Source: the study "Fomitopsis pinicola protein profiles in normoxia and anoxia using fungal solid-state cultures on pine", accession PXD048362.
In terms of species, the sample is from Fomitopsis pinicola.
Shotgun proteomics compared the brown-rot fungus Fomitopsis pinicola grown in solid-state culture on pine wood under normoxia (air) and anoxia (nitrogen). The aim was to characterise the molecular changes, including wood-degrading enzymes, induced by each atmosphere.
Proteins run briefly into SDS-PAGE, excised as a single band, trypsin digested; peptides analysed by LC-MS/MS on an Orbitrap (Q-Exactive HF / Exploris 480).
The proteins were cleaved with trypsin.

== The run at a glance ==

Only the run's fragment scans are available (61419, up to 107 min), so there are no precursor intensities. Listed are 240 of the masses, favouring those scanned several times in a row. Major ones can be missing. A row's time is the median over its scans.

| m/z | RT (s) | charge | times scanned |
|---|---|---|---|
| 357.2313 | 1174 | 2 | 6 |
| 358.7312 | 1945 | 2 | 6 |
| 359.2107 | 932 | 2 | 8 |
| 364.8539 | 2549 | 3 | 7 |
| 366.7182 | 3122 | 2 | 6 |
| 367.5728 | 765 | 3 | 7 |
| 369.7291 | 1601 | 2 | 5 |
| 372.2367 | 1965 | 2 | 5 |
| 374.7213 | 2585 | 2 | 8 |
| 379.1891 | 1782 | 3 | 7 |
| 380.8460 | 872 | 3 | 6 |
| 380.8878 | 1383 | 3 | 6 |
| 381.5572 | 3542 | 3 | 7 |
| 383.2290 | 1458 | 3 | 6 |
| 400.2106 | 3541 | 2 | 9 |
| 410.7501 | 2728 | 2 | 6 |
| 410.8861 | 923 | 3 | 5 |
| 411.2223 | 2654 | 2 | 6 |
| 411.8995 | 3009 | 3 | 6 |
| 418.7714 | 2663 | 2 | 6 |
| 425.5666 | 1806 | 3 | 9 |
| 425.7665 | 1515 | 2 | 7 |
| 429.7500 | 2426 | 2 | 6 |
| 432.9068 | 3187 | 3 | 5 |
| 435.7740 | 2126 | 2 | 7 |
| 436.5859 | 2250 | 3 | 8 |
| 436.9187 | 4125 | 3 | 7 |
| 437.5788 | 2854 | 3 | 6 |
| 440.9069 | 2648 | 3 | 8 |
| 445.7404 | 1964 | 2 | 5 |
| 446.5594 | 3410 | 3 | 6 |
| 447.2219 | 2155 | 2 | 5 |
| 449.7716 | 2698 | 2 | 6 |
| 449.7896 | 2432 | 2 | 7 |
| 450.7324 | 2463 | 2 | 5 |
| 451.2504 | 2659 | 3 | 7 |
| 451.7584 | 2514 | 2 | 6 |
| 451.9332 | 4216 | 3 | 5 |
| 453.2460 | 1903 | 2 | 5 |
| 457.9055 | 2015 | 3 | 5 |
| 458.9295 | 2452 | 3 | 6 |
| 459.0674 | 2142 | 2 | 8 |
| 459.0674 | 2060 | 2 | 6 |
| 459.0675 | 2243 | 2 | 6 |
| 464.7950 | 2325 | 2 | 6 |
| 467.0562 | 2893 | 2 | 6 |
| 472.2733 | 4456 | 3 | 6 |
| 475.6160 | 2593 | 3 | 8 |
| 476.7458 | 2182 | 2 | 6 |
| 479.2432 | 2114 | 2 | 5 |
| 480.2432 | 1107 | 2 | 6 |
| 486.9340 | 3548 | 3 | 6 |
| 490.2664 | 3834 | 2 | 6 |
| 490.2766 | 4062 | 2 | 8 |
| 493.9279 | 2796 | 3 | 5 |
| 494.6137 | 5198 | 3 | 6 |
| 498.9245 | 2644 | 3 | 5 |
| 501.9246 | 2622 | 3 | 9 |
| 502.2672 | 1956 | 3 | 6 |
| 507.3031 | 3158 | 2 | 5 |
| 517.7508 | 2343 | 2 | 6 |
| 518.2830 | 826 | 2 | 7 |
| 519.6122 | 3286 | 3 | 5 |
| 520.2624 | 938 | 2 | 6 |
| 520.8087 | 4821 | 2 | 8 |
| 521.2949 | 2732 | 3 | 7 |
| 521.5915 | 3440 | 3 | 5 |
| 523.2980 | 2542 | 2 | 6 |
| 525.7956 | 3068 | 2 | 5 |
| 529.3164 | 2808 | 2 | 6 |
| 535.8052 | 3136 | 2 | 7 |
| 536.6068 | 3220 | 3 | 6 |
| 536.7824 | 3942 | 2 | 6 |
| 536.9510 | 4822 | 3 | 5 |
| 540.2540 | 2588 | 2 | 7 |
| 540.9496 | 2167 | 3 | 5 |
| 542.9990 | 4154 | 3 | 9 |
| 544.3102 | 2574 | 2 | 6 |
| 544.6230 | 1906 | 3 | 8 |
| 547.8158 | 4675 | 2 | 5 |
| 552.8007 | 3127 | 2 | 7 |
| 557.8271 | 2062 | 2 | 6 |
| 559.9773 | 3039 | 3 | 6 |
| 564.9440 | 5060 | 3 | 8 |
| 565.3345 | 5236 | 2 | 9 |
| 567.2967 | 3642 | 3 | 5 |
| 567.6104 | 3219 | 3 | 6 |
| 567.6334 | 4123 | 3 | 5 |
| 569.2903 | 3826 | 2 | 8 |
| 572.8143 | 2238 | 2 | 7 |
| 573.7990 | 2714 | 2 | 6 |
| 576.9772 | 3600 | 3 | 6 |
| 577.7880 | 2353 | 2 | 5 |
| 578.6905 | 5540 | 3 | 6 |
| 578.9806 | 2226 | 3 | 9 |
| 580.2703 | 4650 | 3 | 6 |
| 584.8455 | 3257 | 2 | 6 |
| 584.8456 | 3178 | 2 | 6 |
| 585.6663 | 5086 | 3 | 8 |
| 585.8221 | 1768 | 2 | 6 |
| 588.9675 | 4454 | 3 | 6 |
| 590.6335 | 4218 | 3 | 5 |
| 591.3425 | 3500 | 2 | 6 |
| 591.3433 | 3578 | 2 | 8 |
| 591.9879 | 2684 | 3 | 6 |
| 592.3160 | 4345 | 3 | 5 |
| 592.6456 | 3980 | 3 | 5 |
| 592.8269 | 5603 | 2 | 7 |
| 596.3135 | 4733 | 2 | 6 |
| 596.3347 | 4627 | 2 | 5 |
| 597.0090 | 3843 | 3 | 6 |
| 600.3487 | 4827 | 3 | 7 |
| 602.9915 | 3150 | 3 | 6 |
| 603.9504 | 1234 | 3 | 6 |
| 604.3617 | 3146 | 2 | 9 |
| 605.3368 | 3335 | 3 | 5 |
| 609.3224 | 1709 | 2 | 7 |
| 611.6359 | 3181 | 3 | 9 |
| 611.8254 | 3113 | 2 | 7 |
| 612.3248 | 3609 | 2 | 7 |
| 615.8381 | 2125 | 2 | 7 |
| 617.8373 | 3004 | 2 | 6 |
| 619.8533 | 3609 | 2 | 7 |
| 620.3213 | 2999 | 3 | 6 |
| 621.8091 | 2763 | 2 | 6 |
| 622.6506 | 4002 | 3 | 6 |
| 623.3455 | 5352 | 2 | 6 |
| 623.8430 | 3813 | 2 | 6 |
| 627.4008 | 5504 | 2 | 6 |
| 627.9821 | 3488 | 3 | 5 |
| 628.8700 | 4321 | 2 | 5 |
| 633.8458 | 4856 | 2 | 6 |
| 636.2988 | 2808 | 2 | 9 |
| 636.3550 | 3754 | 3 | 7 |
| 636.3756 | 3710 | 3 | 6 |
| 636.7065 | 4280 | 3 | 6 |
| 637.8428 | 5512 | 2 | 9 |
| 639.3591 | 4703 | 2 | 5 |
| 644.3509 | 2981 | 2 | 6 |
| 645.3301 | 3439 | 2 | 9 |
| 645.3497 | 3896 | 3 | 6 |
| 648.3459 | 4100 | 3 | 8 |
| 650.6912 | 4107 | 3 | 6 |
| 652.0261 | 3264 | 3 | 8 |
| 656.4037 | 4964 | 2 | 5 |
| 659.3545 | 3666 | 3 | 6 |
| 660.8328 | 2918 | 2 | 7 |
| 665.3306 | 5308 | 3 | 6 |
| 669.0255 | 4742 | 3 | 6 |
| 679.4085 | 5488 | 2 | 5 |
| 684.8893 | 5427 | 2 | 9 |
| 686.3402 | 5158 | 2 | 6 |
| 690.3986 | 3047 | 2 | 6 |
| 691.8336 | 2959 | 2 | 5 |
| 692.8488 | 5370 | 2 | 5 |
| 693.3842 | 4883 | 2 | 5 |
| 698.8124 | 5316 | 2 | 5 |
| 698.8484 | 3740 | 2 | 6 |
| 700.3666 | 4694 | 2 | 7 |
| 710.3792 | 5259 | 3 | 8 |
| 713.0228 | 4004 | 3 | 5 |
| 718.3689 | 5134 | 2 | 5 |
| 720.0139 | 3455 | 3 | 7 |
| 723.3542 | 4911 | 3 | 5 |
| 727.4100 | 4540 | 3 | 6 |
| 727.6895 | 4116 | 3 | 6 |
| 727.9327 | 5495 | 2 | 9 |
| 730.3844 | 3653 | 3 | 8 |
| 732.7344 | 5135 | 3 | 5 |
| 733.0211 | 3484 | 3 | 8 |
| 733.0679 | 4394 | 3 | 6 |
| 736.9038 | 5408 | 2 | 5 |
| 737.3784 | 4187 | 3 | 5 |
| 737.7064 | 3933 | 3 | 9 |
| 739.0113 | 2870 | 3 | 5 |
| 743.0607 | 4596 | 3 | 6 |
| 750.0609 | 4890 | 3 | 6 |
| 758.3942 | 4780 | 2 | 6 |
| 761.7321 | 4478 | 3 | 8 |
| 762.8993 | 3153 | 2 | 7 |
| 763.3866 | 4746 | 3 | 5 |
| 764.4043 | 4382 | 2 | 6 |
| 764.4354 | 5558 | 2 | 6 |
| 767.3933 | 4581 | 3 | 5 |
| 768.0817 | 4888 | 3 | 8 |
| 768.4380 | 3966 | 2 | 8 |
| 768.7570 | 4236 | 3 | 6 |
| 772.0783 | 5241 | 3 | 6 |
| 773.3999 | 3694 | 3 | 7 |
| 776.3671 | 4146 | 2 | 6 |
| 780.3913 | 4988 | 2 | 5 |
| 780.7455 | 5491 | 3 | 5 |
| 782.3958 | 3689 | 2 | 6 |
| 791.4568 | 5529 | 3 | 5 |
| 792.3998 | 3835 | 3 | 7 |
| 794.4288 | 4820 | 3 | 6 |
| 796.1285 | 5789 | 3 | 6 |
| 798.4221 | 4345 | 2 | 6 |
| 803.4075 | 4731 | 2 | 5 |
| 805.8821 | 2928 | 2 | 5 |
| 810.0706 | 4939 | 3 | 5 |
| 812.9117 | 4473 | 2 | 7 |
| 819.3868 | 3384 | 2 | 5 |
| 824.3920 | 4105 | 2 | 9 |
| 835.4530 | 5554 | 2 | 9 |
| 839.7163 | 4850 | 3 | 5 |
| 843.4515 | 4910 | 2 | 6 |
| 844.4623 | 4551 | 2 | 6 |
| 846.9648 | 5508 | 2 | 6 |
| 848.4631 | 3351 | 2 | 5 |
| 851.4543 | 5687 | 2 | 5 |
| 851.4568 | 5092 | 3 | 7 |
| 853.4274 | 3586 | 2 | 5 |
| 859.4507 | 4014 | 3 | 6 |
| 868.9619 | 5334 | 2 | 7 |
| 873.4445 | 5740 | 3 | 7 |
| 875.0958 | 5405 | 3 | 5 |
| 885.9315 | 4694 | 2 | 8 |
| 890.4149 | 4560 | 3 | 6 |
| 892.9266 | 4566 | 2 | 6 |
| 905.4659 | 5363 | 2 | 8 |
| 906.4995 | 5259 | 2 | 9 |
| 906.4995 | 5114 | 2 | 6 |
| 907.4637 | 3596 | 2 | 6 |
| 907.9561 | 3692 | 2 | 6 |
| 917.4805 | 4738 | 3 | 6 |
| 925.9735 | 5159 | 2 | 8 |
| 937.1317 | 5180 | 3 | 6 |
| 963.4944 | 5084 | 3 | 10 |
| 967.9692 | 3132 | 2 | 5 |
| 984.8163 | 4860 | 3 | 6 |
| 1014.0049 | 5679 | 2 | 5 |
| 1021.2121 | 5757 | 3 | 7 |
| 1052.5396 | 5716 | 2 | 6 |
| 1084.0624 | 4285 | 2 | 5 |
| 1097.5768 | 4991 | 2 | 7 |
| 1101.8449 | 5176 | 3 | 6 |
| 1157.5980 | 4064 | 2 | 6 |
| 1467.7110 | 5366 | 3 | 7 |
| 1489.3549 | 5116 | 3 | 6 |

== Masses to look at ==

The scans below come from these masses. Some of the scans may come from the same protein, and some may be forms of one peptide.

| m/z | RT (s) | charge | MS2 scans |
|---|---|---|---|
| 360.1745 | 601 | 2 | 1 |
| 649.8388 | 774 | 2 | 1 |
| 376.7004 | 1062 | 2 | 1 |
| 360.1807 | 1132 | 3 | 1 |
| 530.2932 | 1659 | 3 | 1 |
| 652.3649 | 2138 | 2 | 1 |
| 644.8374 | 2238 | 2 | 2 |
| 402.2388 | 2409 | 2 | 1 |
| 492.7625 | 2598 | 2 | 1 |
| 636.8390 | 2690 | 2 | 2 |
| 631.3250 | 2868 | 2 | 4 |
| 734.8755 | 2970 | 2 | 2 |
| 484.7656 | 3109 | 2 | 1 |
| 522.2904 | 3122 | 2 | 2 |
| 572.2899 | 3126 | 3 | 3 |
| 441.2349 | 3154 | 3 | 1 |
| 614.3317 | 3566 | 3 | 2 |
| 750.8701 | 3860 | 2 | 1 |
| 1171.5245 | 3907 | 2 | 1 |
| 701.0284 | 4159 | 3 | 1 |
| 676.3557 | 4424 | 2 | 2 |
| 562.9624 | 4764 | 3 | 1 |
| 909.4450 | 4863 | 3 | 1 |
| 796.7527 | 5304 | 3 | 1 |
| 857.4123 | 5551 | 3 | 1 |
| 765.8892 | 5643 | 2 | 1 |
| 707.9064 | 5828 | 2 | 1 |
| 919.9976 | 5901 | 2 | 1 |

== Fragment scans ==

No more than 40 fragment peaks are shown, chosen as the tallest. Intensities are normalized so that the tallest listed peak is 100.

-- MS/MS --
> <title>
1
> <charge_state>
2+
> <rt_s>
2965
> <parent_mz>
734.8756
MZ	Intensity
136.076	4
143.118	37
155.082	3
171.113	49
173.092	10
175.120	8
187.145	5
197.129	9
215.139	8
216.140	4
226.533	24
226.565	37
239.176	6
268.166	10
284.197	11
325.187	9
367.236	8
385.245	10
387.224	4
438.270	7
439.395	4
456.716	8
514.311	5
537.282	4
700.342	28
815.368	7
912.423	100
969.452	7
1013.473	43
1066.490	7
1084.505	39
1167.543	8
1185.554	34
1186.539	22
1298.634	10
What each peak is:
136.076,Y immonium
143.118,a2
155.082,int. TA-H2O
171.113,b2
173.092,int. TA
175.120,y1
187.145,int. LT-CO
197.129,int. LT-H2O
215.139,int. LT
284.197,b3
367.236,b4-H2O
385.245,b4
387.224,int. LTAT
438.270,b5-H2O
456.716,y8^2
537.282,y5
700.342,y6
815.368,y7
912.423,y8
1013.473,y9
1066.490,y10-H2O
1084.505,y10
1167.543,y11-H2O
1185.554,y11
1298.634,y12
Peptide: AVLTATPDYAYGAR
Confidence: very strong

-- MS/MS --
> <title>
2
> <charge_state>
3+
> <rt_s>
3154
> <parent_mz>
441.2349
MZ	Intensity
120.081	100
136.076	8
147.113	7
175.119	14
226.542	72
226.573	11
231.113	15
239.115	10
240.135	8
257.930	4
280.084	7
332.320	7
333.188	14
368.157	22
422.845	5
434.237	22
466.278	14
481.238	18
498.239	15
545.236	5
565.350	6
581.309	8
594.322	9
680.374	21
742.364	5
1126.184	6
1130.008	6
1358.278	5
What each peak is:
120.081,F immonium
175.119,y1
239.115,b2
333.188,y3
368.157,b3
434.237,y4
481.238,b4
581.309,y5
594.322,b5
Peptide: THEIIFFTASR
Confidence: very strong

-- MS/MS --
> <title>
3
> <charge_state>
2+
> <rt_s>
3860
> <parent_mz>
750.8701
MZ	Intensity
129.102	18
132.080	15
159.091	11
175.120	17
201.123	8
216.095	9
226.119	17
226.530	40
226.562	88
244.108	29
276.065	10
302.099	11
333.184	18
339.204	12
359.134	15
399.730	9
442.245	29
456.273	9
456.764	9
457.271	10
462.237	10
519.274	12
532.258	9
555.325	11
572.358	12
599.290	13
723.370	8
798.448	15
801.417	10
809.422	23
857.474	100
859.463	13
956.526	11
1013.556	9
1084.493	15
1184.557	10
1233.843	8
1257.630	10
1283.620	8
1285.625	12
What each peak is:
129.102,y1-H2O
159.091,W immonium
244.108,b2
302.099,int. DEG
339.204,int. PQL
359.134,b3
519.274,y5
857.474,y8
956.526,y9
1013.556,y10
1257.630,y12
Peptide: GWDEGVPQLSVGEK
Confidence: strong

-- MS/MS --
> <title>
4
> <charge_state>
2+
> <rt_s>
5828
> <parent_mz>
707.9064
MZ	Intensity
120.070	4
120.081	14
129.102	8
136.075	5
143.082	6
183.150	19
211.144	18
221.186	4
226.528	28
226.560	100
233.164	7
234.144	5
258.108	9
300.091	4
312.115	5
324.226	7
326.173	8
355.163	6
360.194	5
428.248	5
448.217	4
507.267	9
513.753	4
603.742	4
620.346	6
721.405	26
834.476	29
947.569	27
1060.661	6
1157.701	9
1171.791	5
What each peak is:
120.081,F immonium
143.082,b2
258.108,b3
324.226,int. PIL
326.173,int. DPI
355.163,b4
360.194,y3
507.267,y4
620.346,y5
721.405,y6
834.476,y7
947.569,y8
1060.661,y9
1157.701,y10
Peptide: AADPILLTLFANR
Confidence: very strong

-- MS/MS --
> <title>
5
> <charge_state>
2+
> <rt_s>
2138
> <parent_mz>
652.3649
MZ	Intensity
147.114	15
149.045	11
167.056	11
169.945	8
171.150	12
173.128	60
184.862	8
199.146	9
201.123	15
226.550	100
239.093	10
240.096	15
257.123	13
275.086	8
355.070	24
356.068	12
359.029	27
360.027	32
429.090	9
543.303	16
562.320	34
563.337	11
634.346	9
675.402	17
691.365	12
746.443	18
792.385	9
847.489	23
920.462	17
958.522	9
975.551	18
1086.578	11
What each peak is:
147.114,y1
173.128,a2
201.123,b2
543.303,y10-H2O^2
562.320,y5
675.402,y6
746.443,y7
847.489,y8
958.522,y9-NH3
975.551,y9
1086.578,y10-NH3
Peptide: SLQQTAISTNIK
Confidence: very strong

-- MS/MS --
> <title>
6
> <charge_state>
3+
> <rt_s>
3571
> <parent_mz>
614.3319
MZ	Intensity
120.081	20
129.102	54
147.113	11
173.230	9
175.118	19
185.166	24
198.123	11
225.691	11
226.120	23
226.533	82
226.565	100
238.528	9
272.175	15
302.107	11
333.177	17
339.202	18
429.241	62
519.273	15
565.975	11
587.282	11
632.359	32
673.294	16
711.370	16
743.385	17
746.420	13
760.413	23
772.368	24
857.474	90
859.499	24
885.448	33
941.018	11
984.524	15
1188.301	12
What each peak is:
129.102,y1-H2O
147.113,y1
185.166,a2
333.177,y3
339.202,int. PQL
429.241,y8^2
519.273,y5
632.359,y6
743.385,y7-NH3
760.413,y7
857.474,y8
885.448,b8
984.524,b9
Peptide: VIKGWDEGVPQLSVGEK
Confidence: strong

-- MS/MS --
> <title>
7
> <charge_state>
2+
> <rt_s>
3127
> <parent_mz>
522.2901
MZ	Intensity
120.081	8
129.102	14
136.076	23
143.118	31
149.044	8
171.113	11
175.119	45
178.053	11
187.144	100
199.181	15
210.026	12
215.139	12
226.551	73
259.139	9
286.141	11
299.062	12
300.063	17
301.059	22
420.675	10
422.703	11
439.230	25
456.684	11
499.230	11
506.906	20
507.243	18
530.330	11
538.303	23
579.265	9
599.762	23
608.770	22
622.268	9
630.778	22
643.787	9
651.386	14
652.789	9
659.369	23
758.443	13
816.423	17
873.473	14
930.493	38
What each peak is:
143.118,a2
171.113,b2
175.119,y1
286.141,b3
530.330,y4
659.369,y5
758.443,y6
873.473,y7
930.493,y8
Peptide: IGDVEILER
Confidence: very strong

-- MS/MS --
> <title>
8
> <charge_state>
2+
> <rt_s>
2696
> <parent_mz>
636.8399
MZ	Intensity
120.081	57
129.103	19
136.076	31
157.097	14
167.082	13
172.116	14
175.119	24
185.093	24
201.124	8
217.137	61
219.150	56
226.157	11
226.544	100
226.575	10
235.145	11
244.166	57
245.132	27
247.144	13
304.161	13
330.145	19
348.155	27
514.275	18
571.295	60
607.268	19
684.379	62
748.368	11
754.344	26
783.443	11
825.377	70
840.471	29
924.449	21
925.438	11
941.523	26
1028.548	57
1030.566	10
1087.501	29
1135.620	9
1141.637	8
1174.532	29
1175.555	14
What each peak is:
175.119,y1
217.137,a2
245.132,b2
514.275,y5
571.295,y6
684.379,y7
783.443,y8
840.471,y9
941.523,y10
1028.548,y11
1141.637,y12
Peptide: MLSTGVLGPNAGR
Confidence: very strong

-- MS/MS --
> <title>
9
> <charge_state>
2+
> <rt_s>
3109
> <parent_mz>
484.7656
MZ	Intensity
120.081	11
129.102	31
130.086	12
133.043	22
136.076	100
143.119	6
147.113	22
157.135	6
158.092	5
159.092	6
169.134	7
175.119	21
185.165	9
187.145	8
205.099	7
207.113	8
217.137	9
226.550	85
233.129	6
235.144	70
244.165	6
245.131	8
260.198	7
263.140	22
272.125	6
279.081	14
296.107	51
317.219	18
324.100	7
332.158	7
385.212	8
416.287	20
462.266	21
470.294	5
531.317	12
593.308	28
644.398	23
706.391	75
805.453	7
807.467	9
What each peak is:
136.076,Y immonium
158.092,y1-NH3
175.119,y1
235.144,a2
245.131,b2-H2O
263.140,b2
332.158,y3-NH3
462.266,y4
593.308,y5
706.391,y6
805.453,y7
Peptide: YVLMLSSR
Confidence: very strong
Likely co-fragmented peptide: C[Carbamidomethyl]YLDVGLK, 2+, precursor 484.25. Ions: y1 147.113, y2 260.198, y3 317.219, b2 324.100, y4 416.287, y5 531.317, y6 644.398

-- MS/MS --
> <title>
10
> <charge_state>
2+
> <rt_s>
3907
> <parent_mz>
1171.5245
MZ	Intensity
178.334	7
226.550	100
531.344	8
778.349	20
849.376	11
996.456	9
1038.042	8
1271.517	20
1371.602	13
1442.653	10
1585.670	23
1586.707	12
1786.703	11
What each peak is:
778.349,y7
996.456,y9
1271.517,y11
1585.670,y15
Peptide: VTINEAEGSAVC[Carbamidomethyl]DFAGTGC[Carbamidomethyl]EVR
Confidence: weak

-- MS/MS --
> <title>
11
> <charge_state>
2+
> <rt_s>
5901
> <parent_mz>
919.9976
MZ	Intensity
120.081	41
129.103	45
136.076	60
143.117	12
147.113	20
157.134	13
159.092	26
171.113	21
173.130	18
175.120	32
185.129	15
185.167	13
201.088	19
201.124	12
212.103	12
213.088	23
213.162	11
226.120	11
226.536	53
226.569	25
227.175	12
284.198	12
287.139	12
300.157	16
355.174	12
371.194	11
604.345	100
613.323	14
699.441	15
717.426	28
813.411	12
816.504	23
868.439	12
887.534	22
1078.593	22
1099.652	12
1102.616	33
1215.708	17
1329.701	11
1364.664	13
What each peak is: none made
Peptide: none found

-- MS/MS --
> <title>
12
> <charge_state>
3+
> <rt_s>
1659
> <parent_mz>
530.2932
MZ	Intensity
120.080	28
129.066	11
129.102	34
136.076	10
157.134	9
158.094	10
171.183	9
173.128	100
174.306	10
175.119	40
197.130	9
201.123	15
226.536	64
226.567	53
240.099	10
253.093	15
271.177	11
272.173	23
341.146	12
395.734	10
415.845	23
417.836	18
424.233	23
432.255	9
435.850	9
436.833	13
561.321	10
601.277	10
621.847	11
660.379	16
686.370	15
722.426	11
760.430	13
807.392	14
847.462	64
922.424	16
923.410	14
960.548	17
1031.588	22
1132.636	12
Compared with scan 5, the neutral mass is about 285.14 Da heavier. Recurring here: scan 5's b2. Shifted by that mass: that scan's y1 to 432.255 (y3 here), y5 to 847.462 (y7 here), y6 to 960.548 (y8 here), y7 to 1031.588 (y9 here), y8 to 1132.636 (y10 here).
What each peak is:
158.094,y1-NH3
173.128,a2
175.119,y1
201.123,b2
424.233,y7^2
432.255,y3
621.847,y11-H2O^2
686.370,y12-NH3^2
760.430,y6
847.462,y7
960.548,y8
1031.588,y9
1132.636,y10
Peptide: SLQQTAISTNIKER
Confidence: very strong

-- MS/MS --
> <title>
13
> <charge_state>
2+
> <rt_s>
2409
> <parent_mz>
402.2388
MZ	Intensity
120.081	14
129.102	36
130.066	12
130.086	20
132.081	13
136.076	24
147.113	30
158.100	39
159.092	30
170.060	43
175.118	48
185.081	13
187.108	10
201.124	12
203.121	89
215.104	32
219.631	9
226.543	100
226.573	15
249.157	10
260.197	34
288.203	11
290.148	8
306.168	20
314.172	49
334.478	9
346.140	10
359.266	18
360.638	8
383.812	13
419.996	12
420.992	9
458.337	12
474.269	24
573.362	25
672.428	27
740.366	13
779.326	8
What each peak is:
129.102,y1-H2O
130.086,y1-NH3
147.113,y1
203.121,a2
260.197,y2
314.172,int. VDV
346.140,b3
359.266,y3
458.337,y4
573.362,y5
672.428,y6
Peptide: MVDVVLK
Confidence: very strong

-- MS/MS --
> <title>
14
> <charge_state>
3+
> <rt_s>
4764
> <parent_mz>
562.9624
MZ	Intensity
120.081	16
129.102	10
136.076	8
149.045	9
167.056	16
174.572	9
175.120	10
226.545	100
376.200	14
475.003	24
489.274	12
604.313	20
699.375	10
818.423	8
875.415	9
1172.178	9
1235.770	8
What each peak is:
175.120,y1
376.200,y4
489.274,y5
604.313,y6
699.375,b5
875.415,y9
Peptide: RIWGWLGDVDISGGR
Confidence: strong

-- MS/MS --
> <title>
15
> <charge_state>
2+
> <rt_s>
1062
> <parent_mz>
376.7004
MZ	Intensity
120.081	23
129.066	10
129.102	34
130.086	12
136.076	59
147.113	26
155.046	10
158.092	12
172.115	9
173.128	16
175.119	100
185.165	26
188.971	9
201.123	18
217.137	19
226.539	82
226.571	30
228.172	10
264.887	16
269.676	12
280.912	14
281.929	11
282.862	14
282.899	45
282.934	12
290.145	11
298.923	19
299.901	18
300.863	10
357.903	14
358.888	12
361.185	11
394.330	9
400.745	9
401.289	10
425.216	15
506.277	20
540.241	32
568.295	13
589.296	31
What each peak is: none made
Peptide: no peptide assigned

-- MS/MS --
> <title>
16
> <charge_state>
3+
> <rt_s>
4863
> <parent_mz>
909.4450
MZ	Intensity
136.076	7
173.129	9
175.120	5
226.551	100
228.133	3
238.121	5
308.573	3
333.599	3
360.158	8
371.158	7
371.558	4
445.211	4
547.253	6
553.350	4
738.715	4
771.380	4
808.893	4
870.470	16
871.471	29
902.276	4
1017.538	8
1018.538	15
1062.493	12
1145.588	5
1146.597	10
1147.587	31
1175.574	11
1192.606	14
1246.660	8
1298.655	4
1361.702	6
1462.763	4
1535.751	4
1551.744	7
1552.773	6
What each peak is:
136.076,Y immonium
175.120,y1
553.350,y5
771.380,b8
1062.493,b11
1147.587,a12
1175.574,b12
1192.606,y10
1551.744,y13
Peptide: RSPTGSANYAGLPFDPYDYTPLPAR
Confidence: strong

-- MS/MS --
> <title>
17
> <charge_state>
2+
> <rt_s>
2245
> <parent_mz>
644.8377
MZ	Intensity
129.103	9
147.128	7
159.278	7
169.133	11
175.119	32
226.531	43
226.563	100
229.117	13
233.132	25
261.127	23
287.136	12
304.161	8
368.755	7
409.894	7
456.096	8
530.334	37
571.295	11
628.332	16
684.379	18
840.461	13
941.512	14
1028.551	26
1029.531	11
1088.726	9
Compared with scan 8, this peptide measures about 16.00 Da heavier. Recurring here: scan 8's y1, y6, y7, y9, y10 and y11. Shifted by that mass: scan 8's b2 to 261.127.
What each peak is:
175.119,y1
233.132,a2
261.127,b2
571.295,y6
684.379,y7
840.461,y9
941.512,y10
1028.551,y11
Peptide: M[Oxidation]LSTGVLGPNAGR
Confidence: very strong

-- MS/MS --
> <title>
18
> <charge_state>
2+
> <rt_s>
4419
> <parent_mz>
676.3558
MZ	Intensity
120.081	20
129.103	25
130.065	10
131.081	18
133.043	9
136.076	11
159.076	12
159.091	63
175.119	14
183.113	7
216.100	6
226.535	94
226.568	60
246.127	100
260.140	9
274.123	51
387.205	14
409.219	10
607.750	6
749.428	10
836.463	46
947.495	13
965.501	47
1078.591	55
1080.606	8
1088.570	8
What each peak is:
120.081,F immonium
133.043,a1
175.119,y1
216.100,int. SQ
246.127,a2
274.123,b2
387.205,b3
409.219,y3
749.428,y6
836.463,y7
947.495,y8-H2O
965.501,y8
1078.591,y9
Peptide: C[Carbamidomethyl]LLESQVLSFR
Confidence: very strong

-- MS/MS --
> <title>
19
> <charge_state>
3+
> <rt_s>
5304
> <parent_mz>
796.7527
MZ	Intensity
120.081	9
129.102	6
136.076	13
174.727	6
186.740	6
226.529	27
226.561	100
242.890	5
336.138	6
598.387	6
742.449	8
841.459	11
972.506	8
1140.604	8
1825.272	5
What each peak is:
129.102,y1-H2O
136.076,Y immonium
598.387,y5
742.449,y7
841.459,b8
972.506,y9
1140.604,b11
Peptide: RAGTNVLEAIDYLDDGSPIQLK
Confidence: weak

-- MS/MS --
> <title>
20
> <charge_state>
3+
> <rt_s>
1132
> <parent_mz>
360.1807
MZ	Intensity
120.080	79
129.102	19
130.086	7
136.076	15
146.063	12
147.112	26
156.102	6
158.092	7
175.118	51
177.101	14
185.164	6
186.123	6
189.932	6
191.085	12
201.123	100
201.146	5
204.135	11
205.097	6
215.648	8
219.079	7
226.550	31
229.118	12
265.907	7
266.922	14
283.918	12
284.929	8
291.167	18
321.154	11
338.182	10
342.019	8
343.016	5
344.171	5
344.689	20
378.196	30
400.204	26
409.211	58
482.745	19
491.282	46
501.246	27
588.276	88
What each peak is:
120.080,F immonium
158.092,y1-NH3
175.118,y1
215.648,y3^2
344.689,y5^2
400.204,y6-H2O^2
409.211,y6^2
482.745,y7^2
Peptide: GGFEEEVRR
Confidence: very strong

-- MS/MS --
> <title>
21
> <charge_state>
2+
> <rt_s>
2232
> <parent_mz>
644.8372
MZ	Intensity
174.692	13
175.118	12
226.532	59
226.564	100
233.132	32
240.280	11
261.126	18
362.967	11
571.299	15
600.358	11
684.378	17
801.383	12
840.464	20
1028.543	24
The same precursor as scan 17 and at about the same time. The peaks in common include that scan's b2, y1, y6, y7, y9 and y11.
What each peak is:
175.118,y1
233.132,a2
261.126,b2
571.299,y6
684.378,y7
840.464,y9
1028.543,y11
Peptide: M[Oxidation]LSTGVLGPNAGR
Confidence: strong

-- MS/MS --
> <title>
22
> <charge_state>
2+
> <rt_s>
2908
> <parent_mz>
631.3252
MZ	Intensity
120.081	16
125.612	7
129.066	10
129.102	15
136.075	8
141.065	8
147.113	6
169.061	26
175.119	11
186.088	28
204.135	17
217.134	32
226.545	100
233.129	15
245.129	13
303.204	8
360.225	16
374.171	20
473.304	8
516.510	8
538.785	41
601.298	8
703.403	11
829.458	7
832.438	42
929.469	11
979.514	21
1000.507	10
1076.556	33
What each peak is:
120.081,F immonium
129.102,y1-H2O
147.113,y1
169.061,b2-NH3
186.088,b2
204.135,y2
217.134,int. PF-CO
245.129,int. PF
303.204,y3
360.225,y4
374.171,int. PFE
473.304,y5
538.785,y10^2
703.403,y7
832.438,y8
979.514,y9
1076.556,y10
Peptide: GQPFETEIGVGK
Confidence: very strong

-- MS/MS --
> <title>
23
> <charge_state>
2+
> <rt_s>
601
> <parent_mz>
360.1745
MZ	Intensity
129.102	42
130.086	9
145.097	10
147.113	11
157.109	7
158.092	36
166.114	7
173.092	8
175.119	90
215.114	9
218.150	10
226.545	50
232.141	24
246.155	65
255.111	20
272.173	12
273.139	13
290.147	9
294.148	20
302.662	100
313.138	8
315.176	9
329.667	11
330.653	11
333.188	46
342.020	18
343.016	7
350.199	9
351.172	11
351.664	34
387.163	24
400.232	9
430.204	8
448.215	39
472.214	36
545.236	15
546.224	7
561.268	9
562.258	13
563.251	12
What each peak is: none made
Peptide: no reliable match

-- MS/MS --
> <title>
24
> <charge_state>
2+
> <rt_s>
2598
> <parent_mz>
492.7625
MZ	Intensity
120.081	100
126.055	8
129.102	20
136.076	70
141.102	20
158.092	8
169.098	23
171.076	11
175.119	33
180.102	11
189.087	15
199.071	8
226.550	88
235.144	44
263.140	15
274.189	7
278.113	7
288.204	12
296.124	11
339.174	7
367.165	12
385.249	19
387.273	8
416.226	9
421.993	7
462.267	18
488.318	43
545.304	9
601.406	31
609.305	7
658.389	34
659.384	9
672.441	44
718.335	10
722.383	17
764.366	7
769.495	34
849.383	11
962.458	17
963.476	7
Compared with scan 9, the neutral mass is about 15.99 Da heavier. The peaks in common include that scan's b2, y1 and y4. Moved by the same mass: scan 9's y5 to 609.305, y6 to 722.383.
What each peak is:
136.076,Y immonium
158.092,y1-NH3
175.119,y1
235.144,a2
263.140,b2
462.267,y4
545.304,y5-CH4SO
609.305,y5
658.389,y6-CH4SO
722.383,y6
Peptide: YVLM[Oxidation]LSSR
Confidence: very strong

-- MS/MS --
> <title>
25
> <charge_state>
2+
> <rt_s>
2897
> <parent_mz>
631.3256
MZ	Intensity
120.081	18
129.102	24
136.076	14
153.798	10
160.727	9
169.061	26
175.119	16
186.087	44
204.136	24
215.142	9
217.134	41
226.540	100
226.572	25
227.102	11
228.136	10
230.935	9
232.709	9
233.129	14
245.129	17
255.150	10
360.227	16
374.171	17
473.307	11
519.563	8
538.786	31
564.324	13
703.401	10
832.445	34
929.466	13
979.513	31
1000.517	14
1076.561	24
The same precursor as scan 22 and at about the same time. Recurring here: scan 22's y2, y4, y5, y7, y8, y9, y10 and y10^2.
What each peak is:
120.081,F immonium
129.102,y1-H2O
169.061,b2-NH3
186.087,b2
204.136,y2
217.134,int. PF-CO
245.129,int. PF
360.227,y4
374.171,int. PFE
473.307,y5
538.786,y10^2
703.401,y7
832.445,y8
979.513,y9
1076.561,y10
Peptide: GQPFETEIGVGK
Confidence: very strong

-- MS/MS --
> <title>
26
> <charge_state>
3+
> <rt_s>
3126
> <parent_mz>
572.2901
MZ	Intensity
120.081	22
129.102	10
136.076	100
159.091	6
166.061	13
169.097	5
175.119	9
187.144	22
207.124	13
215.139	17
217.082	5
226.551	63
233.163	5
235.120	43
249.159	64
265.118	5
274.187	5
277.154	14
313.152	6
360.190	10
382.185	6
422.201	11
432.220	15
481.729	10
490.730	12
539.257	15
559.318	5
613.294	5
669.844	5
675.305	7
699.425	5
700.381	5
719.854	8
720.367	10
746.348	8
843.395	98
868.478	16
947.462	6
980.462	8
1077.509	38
What each peak is:
120.081,F immonium
136.076,Y immonium
169.097,int. PA
175.119,y1
187.144,int. TL-CO
207.124,int. PH-CO
215.139,int. TL
235.120,int. PH
249.159,a2
265.118,y5-H2O^2
277.154,b2
360.190,b3-H2O
382.185,int. FPH
422.201,y8^2
432.220,y4
481.729,y9-H2O^2
490.730,y9^2
539.257,y10^2
675.305,y6
719.854,y13^2
746.348,y7
843.395,y8
980.462,y9
1077.509,y10
Peptide: LYTLFPHPAQDAGER
Confidence: very strong

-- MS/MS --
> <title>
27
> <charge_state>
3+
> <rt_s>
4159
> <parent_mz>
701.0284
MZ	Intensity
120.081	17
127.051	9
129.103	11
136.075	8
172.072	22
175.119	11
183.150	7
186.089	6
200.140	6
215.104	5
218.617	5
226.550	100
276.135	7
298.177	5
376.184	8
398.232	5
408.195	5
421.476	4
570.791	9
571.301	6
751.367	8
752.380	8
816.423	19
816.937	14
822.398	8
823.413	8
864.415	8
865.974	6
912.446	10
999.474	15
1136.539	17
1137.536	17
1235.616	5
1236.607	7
What each peak is:
136.075,Y immonium
172.072,b2
175.119,y1
298.177,int. PIS
816.423,y14^2
912.446,y7
999.474,y8
1136.539,y9
1137.536,y9 M+1
1235.616,y10
Peptide: GNLNAPISVVHSAVIYC[Carbamidomethyl]MR
Confidence: strong

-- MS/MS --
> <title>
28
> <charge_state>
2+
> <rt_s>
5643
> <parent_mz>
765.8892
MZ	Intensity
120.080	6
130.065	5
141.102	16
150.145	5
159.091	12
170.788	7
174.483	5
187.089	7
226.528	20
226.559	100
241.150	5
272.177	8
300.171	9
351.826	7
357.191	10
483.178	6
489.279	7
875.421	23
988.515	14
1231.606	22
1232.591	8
What each peak is:
159.091,W immonium
272.177,a2
300.171,b2
357.191,b3
489.279,y5
875.421,y9
988.515,y10
1231.606,y12
Peptide: IWGWLGDVDISGGR
Confidence: strong

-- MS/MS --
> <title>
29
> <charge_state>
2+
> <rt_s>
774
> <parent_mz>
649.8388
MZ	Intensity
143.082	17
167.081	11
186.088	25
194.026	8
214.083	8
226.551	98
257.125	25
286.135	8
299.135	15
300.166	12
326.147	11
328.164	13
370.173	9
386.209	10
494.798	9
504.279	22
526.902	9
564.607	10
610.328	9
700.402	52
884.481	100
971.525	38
What each peak is:
143.082,b2
186.088,int. AN
257.125,b3
300.166,a4
328.164,b4
370.173,int. NASP
386.209,y3-NH3
504.279,y4
700.402,y6
884.481,y8
971.525,y9
Peptide: AANASPSPVTQQK
Confidence: very strong

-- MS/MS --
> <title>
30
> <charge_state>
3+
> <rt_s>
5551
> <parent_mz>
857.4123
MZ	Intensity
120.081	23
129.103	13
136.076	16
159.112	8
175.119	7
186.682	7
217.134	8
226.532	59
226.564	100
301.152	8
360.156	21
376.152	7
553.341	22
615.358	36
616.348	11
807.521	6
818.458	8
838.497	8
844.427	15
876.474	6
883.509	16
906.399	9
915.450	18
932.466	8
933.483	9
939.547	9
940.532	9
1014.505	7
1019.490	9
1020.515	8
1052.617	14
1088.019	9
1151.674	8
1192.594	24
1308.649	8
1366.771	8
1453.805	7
Compared with scan 16, this peptide measures about 156.10 Da lighter. The peaks in common include scan 16's y1, y5 and y10. Moved by the same mass: that scan's b11 to 906.399 (b10 here), b12 to 1019.490 (b11 here).
What each peak is:
120.081,F immonium
136.076,Y immonium
175.119,y1
360.156,int. PFD
376.152,int. DPY
553.341,y5
906.399,b10
915.450,y8-NH3
932.466,y8
1019.490,b11
1192.594,y10
Peptide: SPTGSANYAGLPFDPYDYTPLPAR
Confidence: strong

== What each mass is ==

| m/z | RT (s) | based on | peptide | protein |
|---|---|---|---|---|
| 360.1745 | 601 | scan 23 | no label | - |
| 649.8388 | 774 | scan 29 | AANASPSPVTQQK | Actin-like ATPase domain-containing protein (S8DL27) |
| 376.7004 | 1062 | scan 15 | no label | - |
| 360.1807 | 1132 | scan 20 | GGFEEEVRR | Actin-like ATPase domain-containing protein (S8DL27) |
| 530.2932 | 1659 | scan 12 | SLQQTAISTNIKER | Hydantoinase B/oxoprolinase domain-containing protein (S8G3D3) |
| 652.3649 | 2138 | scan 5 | SLQQTAISTNIK | Hydantoinase B/oxoprolinase domain-containing protein (S8G3D3) |
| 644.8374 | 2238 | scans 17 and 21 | M[Oxidation]LSTGVLGPNAGR | Actin-like ATPase domain-containing protein (S8DL27) |
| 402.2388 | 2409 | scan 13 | MVDVVLK | Hydantoinase B/oxoprolinase domain-containing protein (S8G3D3) |
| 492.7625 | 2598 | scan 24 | YVLM[Oxidation]LSSR | Actin-like ATPase domain-containing protein (S8DL27) |
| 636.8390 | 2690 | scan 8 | MLSTGVLGPNAGR | Actin-like ATPase domain-containing protein (S8DL27) |
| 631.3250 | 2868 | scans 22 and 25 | GQPFETEIGVGK | peptidylprolyl isomerase (S8EQ61) |
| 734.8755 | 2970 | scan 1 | AVLTATPDYAYGAR | peptidylprolyl isomerase (S8EQ61) |
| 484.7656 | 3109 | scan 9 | YVLMLSSR | Actin-like ATPase domain-containing protein (S8DL27) |
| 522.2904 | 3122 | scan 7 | IGDVEILER | Hydantoinase B/oxoprolinase domain-containing protein (S8G3D3) |
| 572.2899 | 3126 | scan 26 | LYTLFPHPAQDAGER | Actin-like ATPase domain-containing protein (S8DL27) |
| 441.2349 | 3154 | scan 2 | THEIIFFTASR | Hydantoinase B/oxoprolinase domain-containing protein (S8G3D3) |
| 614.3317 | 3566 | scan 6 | VIKGWDEGVPQLSVGEK | peptidylprolyl isomerase (S8EQ61) |
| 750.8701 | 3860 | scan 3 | GWDEGVPQLSVGEK | peptidylprolyl isomerase (S8EQ61) |
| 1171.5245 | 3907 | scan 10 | VTINEAEGSAVC[Carbamidomethyl]DFAGTGC[Carbamidomethyl]EVR (uncertain) | Hydantoinase B/oxoprolinase domain-containing protein (S8G3D3), if the peptide is right |
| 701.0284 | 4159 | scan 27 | GNLNAPISVVHSAVIYC[Carbamidomethyl]MR | Hydantoinase B/oxoprolinase domain-containing protein (S8G3D3) |
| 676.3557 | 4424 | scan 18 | C[Carbamidomethyl]LLESQVLSFR | Actin-like ATPase domain-containing protein (S8DL27) |
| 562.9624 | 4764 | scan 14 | RIWGWLGDVDISGGR | Actin-like ATPase domain-containing protein (S8DL27) |
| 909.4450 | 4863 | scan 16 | RSPTGSANYAGLPFDPYDYTPLPAR | Actin-like ATPase domain-containing protein (S8DL27) |
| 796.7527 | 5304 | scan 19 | RAGTNVLEAIDYLDDGSPIQLK (uncertain) | Hydantoinase B/oxoprolinase domain-containing protein (S8G3D3), if the peptide is right |
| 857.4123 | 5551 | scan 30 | SPTGSANYAGLPFDPYDYTPLPAR | Actin-like ATPase domain-containing protein (S8DL27) |
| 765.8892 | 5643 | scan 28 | IWGWLGDVDISGGR | Actin-like ATPase domain-containing protein (S8DL27) |
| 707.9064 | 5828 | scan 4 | AADPILLTLFANR | Hydantoinase B/oxoprolinase domain-containing protein (S8G3D3) |
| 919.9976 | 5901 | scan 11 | no label | - |

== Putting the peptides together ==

- Scans 1, 3, 6, 22 and 25: 4 peptides of peptidylprolyl isomerase (FOMPIDRAFT_1139187, S8EQ61, Fomitopsis schrenkii). These scans cover residues 44-86 of its 108 residues.
- Scans 2, 4, 5, 7, 12, 13 and 27: 7 peptides of Hydantoinase B/oxoprolinase domain-containing protein (FOMPIDRAFT_1057657, S8G3D3, Fomitopsis schrenkii). These scans cover residues 13-25, 36-49, 124-134, 300-318, 364-370 and 433-441 of its 594 residues. Scans 10 and 19 may belong here too.
- Scans 8, 9, 14, 16, 17, 18, 20, 21, 24, 26, 28, 29 and 30: 10 peptides of Actin-like ATPase domain-containing protein (FOMPIDRAFT_1134789, S8DL27, Fomitopsis schrenkii). These scans cover residues 20-34, 99-113, 116-123, 202-212, 218-230, 233-270 and 347-355 of its 542 residues.